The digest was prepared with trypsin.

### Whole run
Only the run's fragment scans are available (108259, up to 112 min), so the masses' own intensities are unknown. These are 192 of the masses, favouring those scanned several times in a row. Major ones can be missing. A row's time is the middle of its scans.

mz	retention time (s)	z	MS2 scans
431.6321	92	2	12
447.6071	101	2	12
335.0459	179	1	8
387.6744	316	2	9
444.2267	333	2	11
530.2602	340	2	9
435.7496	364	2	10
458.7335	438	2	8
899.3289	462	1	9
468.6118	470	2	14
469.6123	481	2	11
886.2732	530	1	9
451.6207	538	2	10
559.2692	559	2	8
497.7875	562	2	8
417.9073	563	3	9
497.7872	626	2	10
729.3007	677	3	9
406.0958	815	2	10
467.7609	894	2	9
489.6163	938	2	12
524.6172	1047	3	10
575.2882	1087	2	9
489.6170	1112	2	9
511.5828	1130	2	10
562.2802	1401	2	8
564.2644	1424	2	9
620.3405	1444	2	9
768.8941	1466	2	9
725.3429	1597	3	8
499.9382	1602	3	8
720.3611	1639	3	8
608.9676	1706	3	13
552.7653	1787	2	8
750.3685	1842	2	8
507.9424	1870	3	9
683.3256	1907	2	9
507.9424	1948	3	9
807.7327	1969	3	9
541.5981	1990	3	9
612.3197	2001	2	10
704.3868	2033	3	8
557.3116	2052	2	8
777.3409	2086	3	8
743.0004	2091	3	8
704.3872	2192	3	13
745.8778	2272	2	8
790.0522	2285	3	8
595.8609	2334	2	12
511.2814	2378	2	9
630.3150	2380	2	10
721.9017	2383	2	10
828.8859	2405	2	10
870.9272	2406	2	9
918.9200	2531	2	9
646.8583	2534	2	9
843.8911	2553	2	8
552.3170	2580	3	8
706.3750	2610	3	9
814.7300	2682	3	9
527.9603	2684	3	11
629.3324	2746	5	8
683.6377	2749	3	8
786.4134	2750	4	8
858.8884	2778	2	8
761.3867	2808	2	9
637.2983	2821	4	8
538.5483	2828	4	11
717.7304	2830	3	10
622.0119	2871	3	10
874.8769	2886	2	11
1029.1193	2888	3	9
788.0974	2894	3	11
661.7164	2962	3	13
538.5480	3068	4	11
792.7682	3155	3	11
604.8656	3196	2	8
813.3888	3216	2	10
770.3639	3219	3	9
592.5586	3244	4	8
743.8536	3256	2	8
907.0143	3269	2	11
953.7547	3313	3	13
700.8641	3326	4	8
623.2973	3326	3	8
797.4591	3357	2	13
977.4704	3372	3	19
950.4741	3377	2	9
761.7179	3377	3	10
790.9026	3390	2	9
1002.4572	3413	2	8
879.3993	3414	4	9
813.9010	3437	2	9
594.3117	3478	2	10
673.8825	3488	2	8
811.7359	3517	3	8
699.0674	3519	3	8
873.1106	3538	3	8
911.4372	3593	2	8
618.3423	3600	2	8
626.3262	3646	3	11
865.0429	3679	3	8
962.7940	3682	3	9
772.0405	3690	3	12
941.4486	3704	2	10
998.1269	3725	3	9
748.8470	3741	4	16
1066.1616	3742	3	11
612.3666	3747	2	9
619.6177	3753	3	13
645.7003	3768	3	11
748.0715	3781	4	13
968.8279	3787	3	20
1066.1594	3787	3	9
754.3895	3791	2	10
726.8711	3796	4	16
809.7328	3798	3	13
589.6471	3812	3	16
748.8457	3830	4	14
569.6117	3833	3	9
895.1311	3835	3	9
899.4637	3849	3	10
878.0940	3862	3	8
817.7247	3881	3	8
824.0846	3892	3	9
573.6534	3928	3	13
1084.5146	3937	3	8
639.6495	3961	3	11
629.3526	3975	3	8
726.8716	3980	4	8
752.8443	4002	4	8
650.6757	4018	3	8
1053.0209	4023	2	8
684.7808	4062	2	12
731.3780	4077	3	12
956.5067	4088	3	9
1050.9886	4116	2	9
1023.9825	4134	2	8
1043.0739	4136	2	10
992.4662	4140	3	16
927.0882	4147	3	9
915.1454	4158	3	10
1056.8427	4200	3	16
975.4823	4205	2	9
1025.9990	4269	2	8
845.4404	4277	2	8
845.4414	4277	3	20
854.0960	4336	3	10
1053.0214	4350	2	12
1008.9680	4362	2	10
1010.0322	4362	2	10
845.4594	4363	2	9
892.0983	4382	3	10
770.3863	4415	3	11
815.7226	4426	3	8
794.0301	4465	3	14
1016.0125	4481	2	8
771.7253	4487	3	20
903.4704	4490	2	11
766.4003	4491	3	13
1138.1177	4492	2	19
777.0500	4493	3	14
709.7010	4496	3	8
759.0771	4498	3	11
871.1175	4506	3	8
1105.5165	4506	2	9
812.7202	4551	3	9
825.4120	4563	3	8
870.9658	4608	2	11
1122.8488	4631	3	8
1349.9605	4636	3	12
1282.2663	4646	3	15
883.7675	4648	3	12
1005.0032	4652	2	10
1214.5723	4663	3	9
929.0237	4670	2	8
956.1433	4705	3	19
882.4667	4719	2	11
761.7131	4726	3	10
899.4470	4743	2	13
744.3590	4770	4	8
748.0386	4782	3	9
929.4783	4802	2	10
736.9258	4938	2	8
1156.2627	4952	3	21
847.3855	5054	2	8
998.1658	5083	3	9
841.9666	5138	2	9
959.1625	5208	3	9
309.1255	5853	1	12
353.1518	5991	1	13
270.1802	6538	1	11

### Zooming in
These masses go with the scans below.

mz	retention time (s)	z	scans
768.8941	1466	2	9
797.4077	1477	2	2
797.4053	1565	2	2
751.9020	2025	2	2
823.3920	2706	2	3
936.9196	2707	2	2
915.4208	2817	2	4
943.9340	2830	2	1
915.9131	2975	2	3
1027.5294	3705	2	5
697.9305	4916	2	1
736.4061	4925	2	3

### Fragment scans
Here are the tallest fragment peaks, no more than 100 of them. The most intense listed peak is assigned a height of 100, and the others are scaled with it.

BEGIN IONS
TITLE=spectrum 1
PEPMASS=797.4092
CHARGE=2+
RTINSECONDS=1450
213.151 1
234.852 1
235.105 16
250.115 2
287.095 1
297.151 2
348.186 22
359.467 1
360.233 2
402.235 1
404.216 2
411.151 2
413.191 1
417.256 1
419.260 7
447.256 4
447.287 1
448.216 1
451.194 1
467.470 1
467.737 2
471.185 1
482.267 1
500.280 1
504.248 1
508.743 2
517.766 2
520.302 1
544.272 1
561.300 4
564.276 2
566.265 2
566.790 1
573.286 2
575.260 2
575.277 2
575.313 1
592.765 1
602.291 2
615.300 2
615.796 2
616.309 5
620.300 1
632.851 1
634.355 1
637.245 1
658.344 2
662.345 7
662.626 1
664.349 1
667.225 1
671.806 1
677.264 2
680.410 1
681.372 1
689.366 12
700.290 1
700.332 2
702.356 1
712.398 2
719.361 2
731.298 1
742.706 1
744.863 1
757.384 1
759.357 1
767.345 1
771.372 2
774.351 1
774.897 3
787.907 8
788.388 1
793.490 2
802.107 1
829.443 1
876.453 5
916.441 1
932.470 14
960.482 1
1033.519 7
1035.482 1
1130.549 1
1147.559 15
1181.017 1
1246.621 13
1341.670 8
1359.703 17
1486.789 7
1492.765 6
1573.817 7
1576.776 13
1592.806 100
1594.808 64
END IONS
Ions assigned: 235.105 [b2]; 348.186 [b3]; 360.233 [y2]; 417.256 [y3]; 419.260 [a4]; 447.256 [b4]; 508.743 [y9-NH3 2+]; 544.272 [b5-NH3]; 561.300 [b5]; 575.313 [y5]; 615.300 [y11-NH3 2+]; 615.796 [y11-NH3 2+ iso1]; 634.355 [a6]; 662.345 [b6]; 689.366 [y6]; 702.356 [b7-NH3]; 719.361 [b7]; 788.388 [parent-H2O 2+]; 932.470 [y8]; 1033.519 [y9]; 1130.549 [y10-NH3]; 1147.559 [y10]; 1246.621 [y11]; 1341.670 [y12-H2O]; 1359.703 [y12]
Ranked matches:
* AYLVNTGWNGTGK[Carbamidomethyl]R	medium

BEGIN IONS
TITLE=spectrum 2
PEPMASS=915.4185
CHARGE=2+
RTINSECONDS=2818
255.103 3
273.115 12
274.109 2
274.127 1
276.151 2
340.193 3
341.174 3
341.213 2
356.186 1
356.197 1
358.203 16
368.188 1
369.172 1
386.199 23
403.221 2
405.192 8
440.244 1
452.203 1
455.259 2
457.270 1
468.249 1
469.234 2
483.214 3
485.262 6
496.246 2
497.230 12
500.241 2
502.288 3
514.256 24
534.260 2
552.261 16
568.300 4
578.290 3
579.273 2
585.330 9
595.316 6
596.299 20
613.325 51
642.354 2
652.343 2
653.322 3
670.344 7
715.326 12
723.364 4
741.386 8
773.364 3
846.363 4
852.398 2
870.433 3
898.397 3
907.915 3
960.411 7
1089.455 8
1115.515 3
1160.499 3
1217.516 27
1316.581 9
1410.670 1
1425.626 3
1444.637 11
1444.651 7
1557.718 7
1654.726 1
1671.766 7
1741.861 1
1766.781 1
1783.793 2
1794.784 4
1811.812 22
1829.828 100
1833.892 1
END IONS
Ions assigned: 255.103 [b3-H2O]; 273.115 [b3]; 276.151 [y2]; 368.188 [b4-H2O]; 369.172 [b4-NH3]; 386.199 [b4]; 405.192 [y3]; 455.259 [int(NIQV)]; 496.246 [b5-H2O]; 497.230 [b5-NH3]; 514.256 [b5]; 534.260 [y4-H2O]; 552.261 [y4]; 585.330 [a6]; 595.316 [b6-H2O]; 596.299 [b6-NH3]; 613.325 [b6]; 642.354 [a7]; 652.343 [b7-H2O]; 653.322 [b7-NH3]; 670.344 [b7]; 715.326 [y5]; 723.364 [b8-H2O]; 741.386 [b8]; 846.363 [y6]; 870.433 [b9]; 960.411 [y7]; 1089.455 [y8]; 1115.515 [b11]; 1160.499 [y9]; 1217.516 [y10]; 1316.581 [y11]; 1425.626 [b13]; 1444.637 [y12]; 1557.718 [y13]; 1654.726 [y14-NH3]; 1671.766 [y14]; 1829.828 [parent]
Ranked matches:
* GTNIQVGAENMYFEEK	high

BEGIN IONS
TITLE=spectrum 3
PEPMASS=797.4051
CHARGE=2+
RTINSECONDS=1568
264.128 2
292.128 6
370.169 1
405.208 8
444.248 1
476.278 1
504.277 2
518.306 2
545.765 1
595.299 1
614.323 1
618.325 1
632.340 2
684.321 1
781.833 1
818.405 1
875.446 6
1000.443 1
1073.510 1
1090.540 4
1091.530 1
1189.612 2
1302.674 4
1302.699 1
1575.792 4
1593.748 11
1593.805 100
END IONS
Ions assigned: 292.128 [b2]; 405.208 [b3]; 444.248 [y4-NH3]; 504.277 [b4]; 518.306 [y5]; 545.765 [y10 2+]; 595.299 [y11 2+]; 618.325 [b5]; 632.340 [y6]; 875.446 [y8]; 1073.510 [y10-NH3]; 1090.540 [y10]; 1189.612 [y11]; 1302.699 [y12]; 1593.805 [parent]
Ranked matches:
* [Carbamidomethyl]-AYLVNTGWNGTGKR	medium

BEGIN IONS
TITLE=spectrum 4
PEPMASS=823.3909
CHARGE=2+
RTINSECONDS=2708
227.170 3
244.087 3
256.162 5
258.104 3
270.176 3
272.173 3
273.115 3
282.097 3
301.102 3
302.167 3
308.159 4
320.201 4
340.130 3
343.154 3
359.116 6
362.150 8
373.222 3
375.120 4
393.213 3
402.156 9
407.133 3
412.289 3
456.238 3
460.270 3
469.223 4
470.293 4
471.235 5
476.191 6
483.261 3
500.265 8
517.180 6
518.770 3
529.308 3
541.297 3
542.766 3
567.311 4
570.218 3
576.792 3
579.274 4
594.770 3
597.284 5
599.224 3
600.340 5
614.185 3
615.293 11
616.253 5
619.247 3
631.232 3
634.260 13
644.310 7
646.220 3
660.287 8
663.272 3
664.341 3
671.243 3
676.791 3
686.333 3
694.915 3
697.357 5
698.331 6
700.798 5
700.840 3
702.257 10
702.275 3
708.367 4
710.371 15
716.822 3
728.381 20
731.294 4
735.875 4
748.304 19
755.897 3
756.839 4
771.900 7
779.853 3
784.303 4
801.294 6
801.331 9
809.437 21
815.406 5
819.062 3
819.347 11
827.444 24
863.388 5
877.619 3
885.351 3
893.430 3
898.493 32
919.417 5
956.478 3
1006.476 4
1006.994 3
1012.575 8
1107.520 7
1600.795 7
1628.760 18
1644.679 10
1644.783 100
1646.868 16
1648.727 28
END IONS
Ions assigned: 273.115 [int(NGT)]; 359.116 [int(NED)]; 362.150 [y3]; 402.156 [int(GTNE)]; 476.191 [y4]; 500.265 [b4]; 576.792 [b11-H2O 2+]; 597.284 [b5-H2O]; 615.293 [b5]; 616.253 [y6-H2O]; 634.260 [y6]; 698.331 [b13-H2O 2+]; 710.371 [b6-H2O]; 728.381 [b6]; 731.294 [y7-NH3]; 748.304 [y7]; 801.331 [y8-H2O]; 809.437 [b7-H2O]; 819.347 [y8]; 827.444 [b7]; 898.493 [b8]
Ranked matches:
* EKIEDLVANGTNEDV	high

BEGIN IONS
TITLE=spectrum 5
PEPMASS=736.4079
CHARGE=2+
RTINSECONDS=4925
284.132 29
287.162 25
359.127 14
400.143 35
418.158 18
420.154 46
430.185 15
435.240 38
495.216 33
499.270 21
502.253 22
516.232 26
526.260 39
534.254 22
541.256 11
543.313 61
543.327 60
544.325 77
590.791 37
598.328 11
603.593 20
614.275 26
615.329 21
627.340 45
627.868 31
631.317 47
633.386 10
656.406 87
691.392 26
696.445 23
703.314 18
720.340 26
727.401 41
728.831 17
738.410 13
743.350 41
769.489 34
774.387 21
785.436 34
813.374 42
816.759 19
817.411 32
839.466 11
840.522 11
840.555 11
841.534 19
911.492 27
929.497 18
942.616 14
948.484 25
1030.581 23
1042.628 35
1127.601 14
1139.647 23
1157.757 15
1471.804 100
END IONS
Ions assigned: 430.185 [b5]; 543.327 [y4]; 614.275 [b7-H2O]; 656.406 [y5]; 703.314 [b8]; 727.401 [parent-H2O 2+]; 769.489 [y6]; 840.522 [y7]; 911.492 [b10-H2O]; 929.497 [b10]; 1042.628 [y9]; 1139.647 [y10-H2O]; 1471.804 [parent]
Ranked matches:
* SGGLDTTALIPWLK	medium
* SGGLDTTAIIPWLK	very low
The I/L forms fit the peaks equally well.

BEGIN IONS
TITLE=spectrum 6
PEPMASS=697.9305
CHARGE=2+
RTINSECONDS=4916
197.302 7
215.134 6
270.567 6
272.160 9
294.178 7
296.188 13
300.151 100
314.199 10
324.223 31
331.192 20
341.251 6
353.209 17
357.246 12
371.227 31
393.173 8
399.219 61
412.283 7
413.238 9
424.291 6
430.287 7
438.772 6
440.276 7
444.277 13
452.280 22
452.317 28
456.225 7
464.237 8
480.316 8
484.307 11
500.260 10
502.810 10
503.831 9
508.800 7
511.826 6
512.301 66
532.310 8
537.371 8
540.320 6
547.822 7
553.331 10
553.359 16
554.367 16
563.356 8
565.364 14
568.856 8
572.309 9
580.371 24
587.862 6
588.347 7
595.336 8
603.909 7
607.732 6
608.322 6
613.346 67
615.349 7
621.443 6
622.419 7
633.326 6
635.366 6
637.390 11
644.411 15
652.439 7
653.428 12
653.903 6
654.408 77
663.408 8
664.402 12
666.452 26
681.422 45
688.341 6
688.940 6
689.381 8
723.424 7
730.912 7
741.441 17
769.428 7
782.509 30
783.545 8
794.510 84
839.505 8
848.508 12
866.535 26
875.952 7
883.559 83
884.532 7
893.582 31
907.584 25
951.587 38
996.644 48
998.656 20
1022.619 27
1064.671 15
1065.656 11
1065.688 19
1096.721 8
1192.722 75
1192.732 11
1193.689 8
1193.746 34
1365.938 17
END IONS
Ions assigned: 272.160 [a3]; 300.151 [b3]; 324.223 [int(PLL)]; 331.192 [y3]; 371.227 [b7 2+]; 399.219 [b4]; 444.277 [y4]; 452.280 [int(PLLQ)]; 452.317 [int(KPLL)]; 484.307 [a5]; 512.301 [b5]; 565.364 [int(PLLQL)]; 587.862 [b11-H2O 2+]; 588.347 [b11-NH3 2+]; 595.336 [b6-H2O]; 613.346 [b6]; 637.390 [y6-NH3]; 644.411 [b12-H2O 2+]; 654.408 [y6]; 688.940 [parent-H2O 2+]; 723.424 [b7-H2O]; 741.441 [b7]; 782.509 [y7]; 866.535 [y8-NH3]; 883.559 [y8]; 951.587 [b9]; 996.644 [y9]; 1064.671 [b10]; 1192.732 [b11]
Ranked matches:
* GLEVLTKPLLQLA	high

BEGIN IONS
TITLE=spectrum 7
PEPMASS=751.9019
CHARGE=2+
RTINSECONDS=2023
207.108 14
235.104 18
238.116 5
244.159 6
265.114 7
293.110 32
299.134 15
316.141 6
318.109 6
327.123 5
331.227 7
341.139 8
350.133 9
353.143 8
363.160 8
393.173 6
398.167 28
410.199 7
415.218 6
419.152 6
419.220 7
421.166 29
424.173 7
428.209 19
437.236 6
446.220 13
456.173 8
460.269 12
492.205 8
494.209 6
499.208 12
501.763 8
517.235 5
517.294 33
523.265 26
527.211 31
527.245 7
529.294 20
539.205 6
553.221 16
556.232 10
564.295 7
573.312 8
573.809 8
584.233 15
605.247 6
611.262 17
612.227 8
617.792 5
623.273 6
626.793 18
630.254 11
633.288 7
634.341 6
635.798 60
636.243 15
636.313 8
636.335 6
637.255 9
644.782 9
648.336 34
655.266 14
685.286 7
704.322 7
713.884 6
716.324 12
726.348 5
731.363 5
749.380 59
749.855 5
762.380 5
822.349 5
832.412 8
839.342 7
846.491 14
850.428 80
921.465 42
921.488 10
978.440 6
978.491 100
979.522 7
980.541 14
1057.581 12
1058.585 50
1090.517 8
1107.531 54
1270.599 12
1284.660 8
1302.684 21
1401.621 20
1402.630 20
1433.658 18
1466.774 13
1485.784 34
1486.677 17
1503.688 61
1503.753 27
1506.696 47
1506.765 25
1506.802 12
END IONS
Ions assigned: 428.209 [b5-H2O]; 446.220 [b5]; 523.265 [y5]; 529.294 [y10 2+]; 564.295 [y11-NH3 2+]; 846.491 [y8]; 850.428 [b9-NH3]; 980.541 [b10]; 1057.581 [y10]; 1284.660 [y13-H2O]; 1302.684 [y13]
Ranked matches:
* SLGTSPNPLISSTTK	low

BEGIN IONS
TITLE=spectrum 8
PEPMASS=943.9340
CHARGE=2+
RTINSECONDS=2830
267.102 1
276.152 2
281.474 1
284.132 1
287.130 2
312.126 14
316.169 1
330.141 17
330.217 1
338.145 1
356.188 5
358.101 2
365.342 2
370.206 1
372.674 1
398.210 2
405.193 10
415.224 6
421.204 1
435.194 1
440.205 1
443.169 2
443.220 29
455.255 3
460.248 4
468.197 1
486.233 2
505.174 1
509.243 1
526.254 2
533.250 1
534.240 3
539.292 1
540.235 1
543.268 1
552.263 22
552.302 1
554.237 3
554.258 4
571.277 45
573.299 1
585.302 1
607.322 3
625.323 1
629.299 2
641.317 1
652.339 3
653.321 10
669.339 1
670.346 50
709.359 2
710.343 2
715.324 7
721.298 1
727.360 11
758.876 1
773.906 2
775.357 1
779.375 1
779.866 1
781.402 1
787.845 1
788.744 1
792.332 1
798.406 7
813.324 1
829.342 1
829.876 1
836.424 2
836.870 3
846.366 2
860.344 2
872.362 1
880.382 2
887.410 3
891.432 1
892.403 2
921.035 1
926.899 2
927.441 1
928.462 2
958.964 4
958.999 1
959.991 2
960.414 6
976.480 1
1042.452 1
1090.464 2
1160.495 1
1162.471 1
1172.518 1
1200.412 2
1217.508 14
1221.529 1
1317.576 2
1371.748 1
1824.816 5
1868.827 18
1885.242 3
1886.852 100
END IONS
Relative to scan 2, the neutral mass is about 57.03 Da heavier. Recurring here: scan 2's y2, y3, y4, y5, y6, y7, y9 and y10. Moved by the same mass: that scan's b3 to 330.141, b4 to 443.220, b5 to 571.277, b6 to 670.346, b7 to 727.360.
Ions assigned: 276.152 [y2]; 312.126 [b3-H2O]; 330.141 [b3]; 356.188 [int(NIQ)]; 405.193 [y3]; 415.224 [a4]; 443.220 [b4]; 455.255 [int(NIQV)]; 552.263 [y4]; 554.258 [b5-NH3]; 571.277 [b5]; 652.339 [b6-H2O]; 653.321 [b6-NH3]; 670.346 [b6]; 709.359 [b7-H2O]; 710.343 [b7-NH3]; 715.324 [y5]; 727.360 [b7]; 779.375 [y13 2+]; 798.406 [b8]; 829.342 [y6-NH3]; 846.366 [y6]; 927.441 [b9]; 960.414 [y7]; 1160.495 [y9]; 1172.518 [b11]; 1217.508 [y10]; 1317.576 [b12-H2O]; 1886.852 [parent]
Ranked matches:
* [Carbamidomethyl]-GTNIQVGAENMYFEEK	medium

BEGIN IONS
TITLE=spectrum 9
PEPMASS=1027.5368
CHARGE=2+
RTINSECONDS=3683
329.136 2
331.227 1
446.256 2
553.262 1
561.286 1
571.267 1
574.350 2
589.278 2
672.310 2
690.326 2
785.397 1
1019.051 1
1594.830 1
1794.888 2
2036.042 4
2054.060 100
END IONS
Ions assigned: 331.227 [y3]; 446.256 [y4]; 561.286 [a6]; 571.267 [b6-H2O]; 574.350 [y5]; 589.278 [b6]; 672.310 [b7-H2O]; 690.326 [b7]; 785.397 [b8-H2O]; 1594.830 [y14]; 1794.888 [b17]; 2054.060 [parent]
Ranked matches:
* SGTTLETLTNESFVKDALK	fairly high

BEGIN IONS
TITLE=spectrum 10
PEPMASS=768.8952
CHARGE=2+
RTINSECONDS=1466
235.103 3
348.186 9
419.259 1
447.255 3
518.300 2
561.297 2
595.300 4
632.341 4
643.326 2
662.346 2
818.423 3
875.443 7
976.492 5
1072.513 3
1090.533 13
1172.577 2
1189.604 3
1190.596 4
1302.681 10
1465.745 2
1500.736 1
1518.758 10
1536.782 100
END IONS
Ions assigned: 235.103 [b2]; 348.186 [b3]; 419.259 [a4]; 447.255 [b4]; 518.300 [y5]; 561.297 [b5]; 595.300 [y11 2+]; 632.341 [y6]; 643.326 [y12-NH3 2+]; 662.346 [b6]; 818.423 [y7]; 875.443 [y8]; 976.492 [y9]; 1072.513 [y10-H2O]; 1090.533 [y10]; 1172.577 [y11-NH3]; 1189.604 [y11]; 1302.681 [y12]; 1465.745 [y13]; 1536.782 [parent]
Ranked matches:
* AYLVNTGWNGTGKR	high

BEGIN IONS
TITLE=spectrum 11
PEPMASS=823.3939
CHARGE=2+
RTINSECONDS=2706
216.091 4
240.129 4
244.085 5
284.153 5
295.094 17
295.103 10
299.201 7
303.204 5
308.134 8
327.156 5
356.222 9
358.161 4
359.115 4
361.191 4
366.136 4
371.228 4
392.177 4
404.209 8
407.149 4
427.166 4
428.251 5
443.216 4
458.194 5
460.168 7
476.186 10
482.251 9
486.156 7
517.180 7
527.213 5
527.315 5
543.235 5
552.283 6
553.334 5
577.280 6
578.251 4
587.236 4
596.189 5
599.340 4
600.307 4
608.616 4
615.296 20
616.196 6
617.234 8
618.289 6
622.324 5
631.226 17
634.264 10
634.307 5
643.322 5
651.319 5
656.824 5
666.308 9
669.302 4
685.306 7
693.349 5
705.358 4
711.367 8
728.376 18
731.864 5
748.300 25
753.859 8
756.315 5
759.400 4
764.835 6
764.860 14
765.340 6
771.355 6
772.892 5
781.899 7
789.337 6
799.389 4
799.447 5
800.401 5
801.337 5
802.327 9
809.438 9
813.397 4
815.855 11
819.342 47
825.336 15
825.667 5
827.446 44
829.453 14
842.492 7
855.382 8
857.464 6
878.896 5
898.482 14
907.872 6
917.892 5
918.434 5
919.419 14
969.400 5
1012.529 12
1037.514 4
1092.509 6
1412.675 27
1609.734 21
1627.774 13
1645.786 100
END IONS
The same precursor as scan 4 and at about the same time. The peaks in common include scan 4's b5, b6, b7, b8, y4, y6, y7 and y8.
Ions assigned: 240.129 [b2-H2O]; 358.161 [int(IED)]; 359.115 [int(NED)]; 371.228 [b3]; 458.194 [y4-H2O]; 460.168 [int(TNED)]; 476.186 [y4]; 482.251 [b4-H2O]; 577.280 [b11-NH3 2+]; 615.296 [b5]; 617.234 [y6-NH3]; 634.264 [y6]; 634.307 [b12-NH3 2+]; 728.376 [b6]; 748.300 [y7]; 764.860 [b14 2+]; 799.447 [a7]; 801.337 [y8-H2O]; 802.327 [y8-NH3]; 809.438 [b7-H2O]; 819.342 [y8]; 827.446 [b7]; 898.482 [b8]; 1012.529 [b9]; 1645.786 [parent]
Ranked matches:
* EKIEDLVANGTNEDV	high

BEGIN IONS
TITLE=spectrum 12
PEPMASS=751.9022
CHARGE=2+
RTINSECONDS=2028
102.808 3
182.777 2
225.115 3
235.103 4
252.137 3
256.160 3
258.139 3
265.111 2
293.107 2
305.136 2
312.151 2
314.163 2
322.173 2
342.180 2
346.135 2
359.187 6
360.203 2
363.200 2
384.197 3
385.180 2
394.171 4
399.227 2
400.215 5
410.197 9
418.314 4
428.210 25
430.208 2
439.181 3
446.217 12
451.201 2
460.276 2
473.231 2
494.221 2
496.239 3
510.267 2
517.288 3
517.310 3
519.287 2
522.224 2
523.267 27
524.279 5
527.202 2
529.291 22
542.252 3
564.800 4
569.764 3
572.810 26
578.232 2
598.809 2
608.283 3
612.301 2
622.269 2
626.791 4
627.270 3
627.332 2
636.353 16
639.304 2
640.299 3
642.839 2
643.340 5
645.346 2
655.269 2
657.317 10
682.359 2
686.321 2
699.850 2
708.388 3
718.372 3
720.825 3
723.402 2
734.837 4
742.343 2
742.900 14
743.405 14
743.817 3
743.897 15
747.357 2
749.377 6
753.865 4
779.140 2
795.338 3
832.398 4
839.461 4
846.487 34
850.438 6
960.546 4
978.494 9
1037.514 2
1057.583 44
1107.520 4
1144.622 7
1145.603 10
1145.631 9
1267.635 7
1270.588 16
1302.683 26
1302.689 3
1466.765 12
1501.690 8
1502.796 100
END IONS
Ions assigned: 258.139 [b3]; 359.187 [b4]; 428.210 [b5-H2O]; 446.217 [b5]; 523.267 [y5]; 529.291 [y10 2+]; 572.810 [y11 2+]; 636.353 [y6]; 639.304 [b7-H2O]; 640.299 [b7-NH3]; 642.839 [y13-H2O 2+]; 643.340 [y13-NH3 2+]; 657.317 [b7]; 708.388 [y14 2+]; 742.900 [parent-H2O 2+]; 743.405 [parent-NH3 2+]; 846.487 [y8]; 850.438 [b9-NH3]; 960.546 [y9]; 1057.583 [y10]; 1144.622 [y11]; 1145.631 [y11 iso1]; 1302.689 [y13]; 1502.796 [parent]
Ranked matches:
* SLGTSPNPLISSTTK	high

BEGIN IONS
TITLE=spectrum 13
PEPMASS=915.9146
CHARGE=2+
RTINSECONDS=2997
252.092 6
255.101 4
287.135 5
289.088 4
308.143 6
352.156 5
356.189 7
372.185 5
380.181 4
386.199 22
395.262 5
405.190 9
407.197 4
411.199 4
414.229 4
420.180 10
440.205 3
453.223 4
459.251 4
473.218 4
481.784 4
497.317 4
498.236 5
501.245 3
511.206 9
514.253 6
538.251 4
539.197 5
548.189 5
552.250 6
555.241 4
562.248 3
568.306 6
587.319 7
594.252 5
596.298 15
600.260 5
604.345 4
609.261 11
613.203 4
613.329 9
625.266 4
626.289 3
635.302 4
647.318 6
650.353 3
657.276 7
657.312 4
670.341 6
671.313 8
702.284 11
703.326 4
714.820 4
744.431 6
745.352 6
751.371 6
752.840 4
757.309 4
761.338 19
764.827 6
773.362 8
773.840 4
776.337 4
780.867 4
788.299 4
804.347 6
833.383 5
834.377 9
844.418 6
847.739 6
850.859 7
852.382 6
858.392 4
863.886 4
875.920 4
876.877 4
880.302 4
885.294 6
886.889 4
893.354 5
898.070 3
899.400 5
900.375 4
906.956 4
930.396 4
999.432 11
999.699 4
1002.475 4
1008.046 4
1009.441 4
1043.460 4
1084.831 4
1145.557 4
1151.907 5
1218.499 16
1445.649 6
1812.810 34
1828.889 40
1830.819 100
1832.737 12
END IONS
Ions assigned: none made
Ranked matches: unidentified

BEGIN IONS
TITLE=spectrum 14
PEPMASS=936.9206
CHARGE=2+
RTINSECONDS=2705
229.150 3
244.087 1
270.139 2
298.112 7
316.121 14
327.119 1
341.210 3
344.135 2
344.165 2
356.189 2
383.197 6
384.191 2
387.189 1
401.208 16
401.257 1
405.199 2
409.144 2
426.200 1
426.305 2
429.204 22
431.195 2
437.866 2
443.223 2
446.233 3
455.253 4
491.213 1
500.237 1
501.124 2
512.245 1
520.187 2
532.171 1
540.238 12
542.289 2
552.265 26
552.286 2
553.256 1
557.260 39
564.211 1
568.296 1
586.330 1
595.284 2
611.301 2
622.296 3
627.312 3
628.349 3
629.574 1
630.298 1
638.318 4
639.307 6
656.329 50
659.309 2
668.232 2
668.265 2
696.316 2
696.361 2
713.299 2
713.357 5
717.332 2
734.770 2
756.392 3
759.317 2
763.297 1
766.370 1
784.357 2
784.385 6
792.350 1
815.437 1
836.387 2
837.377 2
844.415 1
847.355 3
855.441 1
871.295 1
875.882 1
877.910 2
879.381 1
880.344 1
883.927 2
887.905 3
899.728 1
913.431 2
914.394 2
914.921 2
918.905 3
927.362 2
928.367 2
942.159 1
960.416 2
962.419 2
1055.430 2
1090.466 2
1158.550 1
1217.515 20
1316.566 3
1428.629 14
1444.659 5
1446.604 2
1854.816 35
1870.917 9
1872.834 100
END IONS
Compared with scan 2, this peptide measures about 43.00 Da heavier. Shared peaks include scan 2's y3, y4, y7, y10, y11 and y12. Moved by the same mass: that scan's b3 to 316.121, b4 to 429.204, b5 to 557.260, b6 to 656.329, b7 to 713.357.
Ions assigned: 298.112 [b3-H2O]; 316.121 [b3]; 356.189 [int(NIQ)]; 387.189 [y3-H2O]; 405.199 [y3]; 429.204 [b4]; 540.238 [b5-NH3]; 552.265 [y4]; 557.260 [b5]; 638.318 [b6-H2O]; 639.307 [b6-NH3]; 656.329 [b6]; 713.357 [b7]; 756.392 [a8]; 766.370 [b8-H2O]; 784.385 [b8]; 836.387 [y14 2+]; 877.910 [y15-H2O 2+]; 913.431 [b9]; 960.416 [y7]; 1217.515 [y10]; 1316.566 [y11]; 1444.659 [y12]; 1872.834 [parent]
Ranked matches:
* [Carbamyl]-GTNIQVGAENMYFEEK	fairly high

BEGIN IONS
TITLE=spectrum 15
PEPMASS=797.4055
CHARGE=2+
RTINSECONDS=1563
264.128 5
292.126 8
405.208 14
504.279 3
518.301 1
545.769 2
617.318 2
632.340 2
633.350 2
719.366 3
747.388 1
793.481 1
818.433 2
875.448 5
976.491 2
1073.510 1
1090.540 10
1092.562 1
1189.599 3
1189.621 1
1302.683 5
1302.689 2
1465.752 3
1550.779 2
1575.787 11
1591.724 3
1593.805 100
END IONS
Compared with scan 10, this peptide measures about 57.02 Da heavier. The peaks in common include scan 10's y6, y7, y8, y9, y10, y11, y12 and y13. Moved by the same mass: that scan's b2 to 292.126, b3 to 405.208, b4 to 504.279, b6 to 719.366.
Ions assigned: 264.128 [a2]; 292.126 [b2]; 405.208 [b3]; 504.279 [b4]; 518.301 [y5]; 545.769 [y10 2+]; 632.340 [y6]; 719.366 [b6]; 818.433 [y7]; 875.448 [y8]; 976.491 [y9]; 1073.510 [y10-NH3]; 1090.540 [y10]; 1189.599 [y11]; 1302.689 [y12]; 1465.752 [y13]; 1593.805 [parent]
Ranked matches:
* [Carbamidomethyl]-AYLVNTGWNGTGKR	fairly high

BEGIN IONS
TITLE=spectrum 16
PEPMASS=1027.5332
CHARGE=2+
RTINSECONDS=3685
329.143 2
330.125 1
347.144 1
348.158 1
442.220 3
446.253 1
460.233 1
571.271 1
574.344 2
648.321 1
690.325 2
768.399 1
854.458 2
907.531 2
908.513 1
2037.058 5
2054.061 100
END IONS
The same precursor as scan 9 and at about the same time. The peaks in common include scan 9's b7, y4 and y5.
Ions assigned: 329.143 [b4-H2O]; 442.220 [b5-H2O]; 446.253 [y4]; 460.233 [b5]; 571.271 [b6-H2O]; 574.344 [y5]; 690.325 [b7]; 854.458 [y15 2+]; 907.531 [y8]; 2054.061 [parent]
Ranked matches:
* SGTTLETLTNESFVKDALK	fairly high

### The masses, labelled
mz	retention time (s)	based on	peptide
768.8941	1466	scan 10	AYLVNTGWNGTGKR
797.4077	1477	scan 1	AYLVNTGWNGTGK[Carbamidomethyl]R (uncertain)
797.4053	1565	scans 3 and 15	[Carbamidomethyl]-AYLVNTGWNGTGKR
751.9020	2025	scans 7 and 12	SLGTSPNPLISSTTK
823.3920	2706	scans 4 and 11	EKIEDLVANGTNEDV
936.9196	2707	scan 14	[Carbamyl]-GTNIQVGAENMYFEEK
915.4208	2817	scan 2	GTNIQVGAENMYFEEK
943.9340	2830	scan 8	[Carbamidomethyl]-GTNIQVGAENMYFEEK (uncertain)
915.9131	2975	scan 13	not assigned
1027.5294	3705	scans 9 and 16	SGTTLETLTNESFVKDALK
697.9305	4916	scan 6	GLEVLTKPLLQLA
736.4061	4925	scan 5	SGGLDTTALIPWLK (I or L uncertain)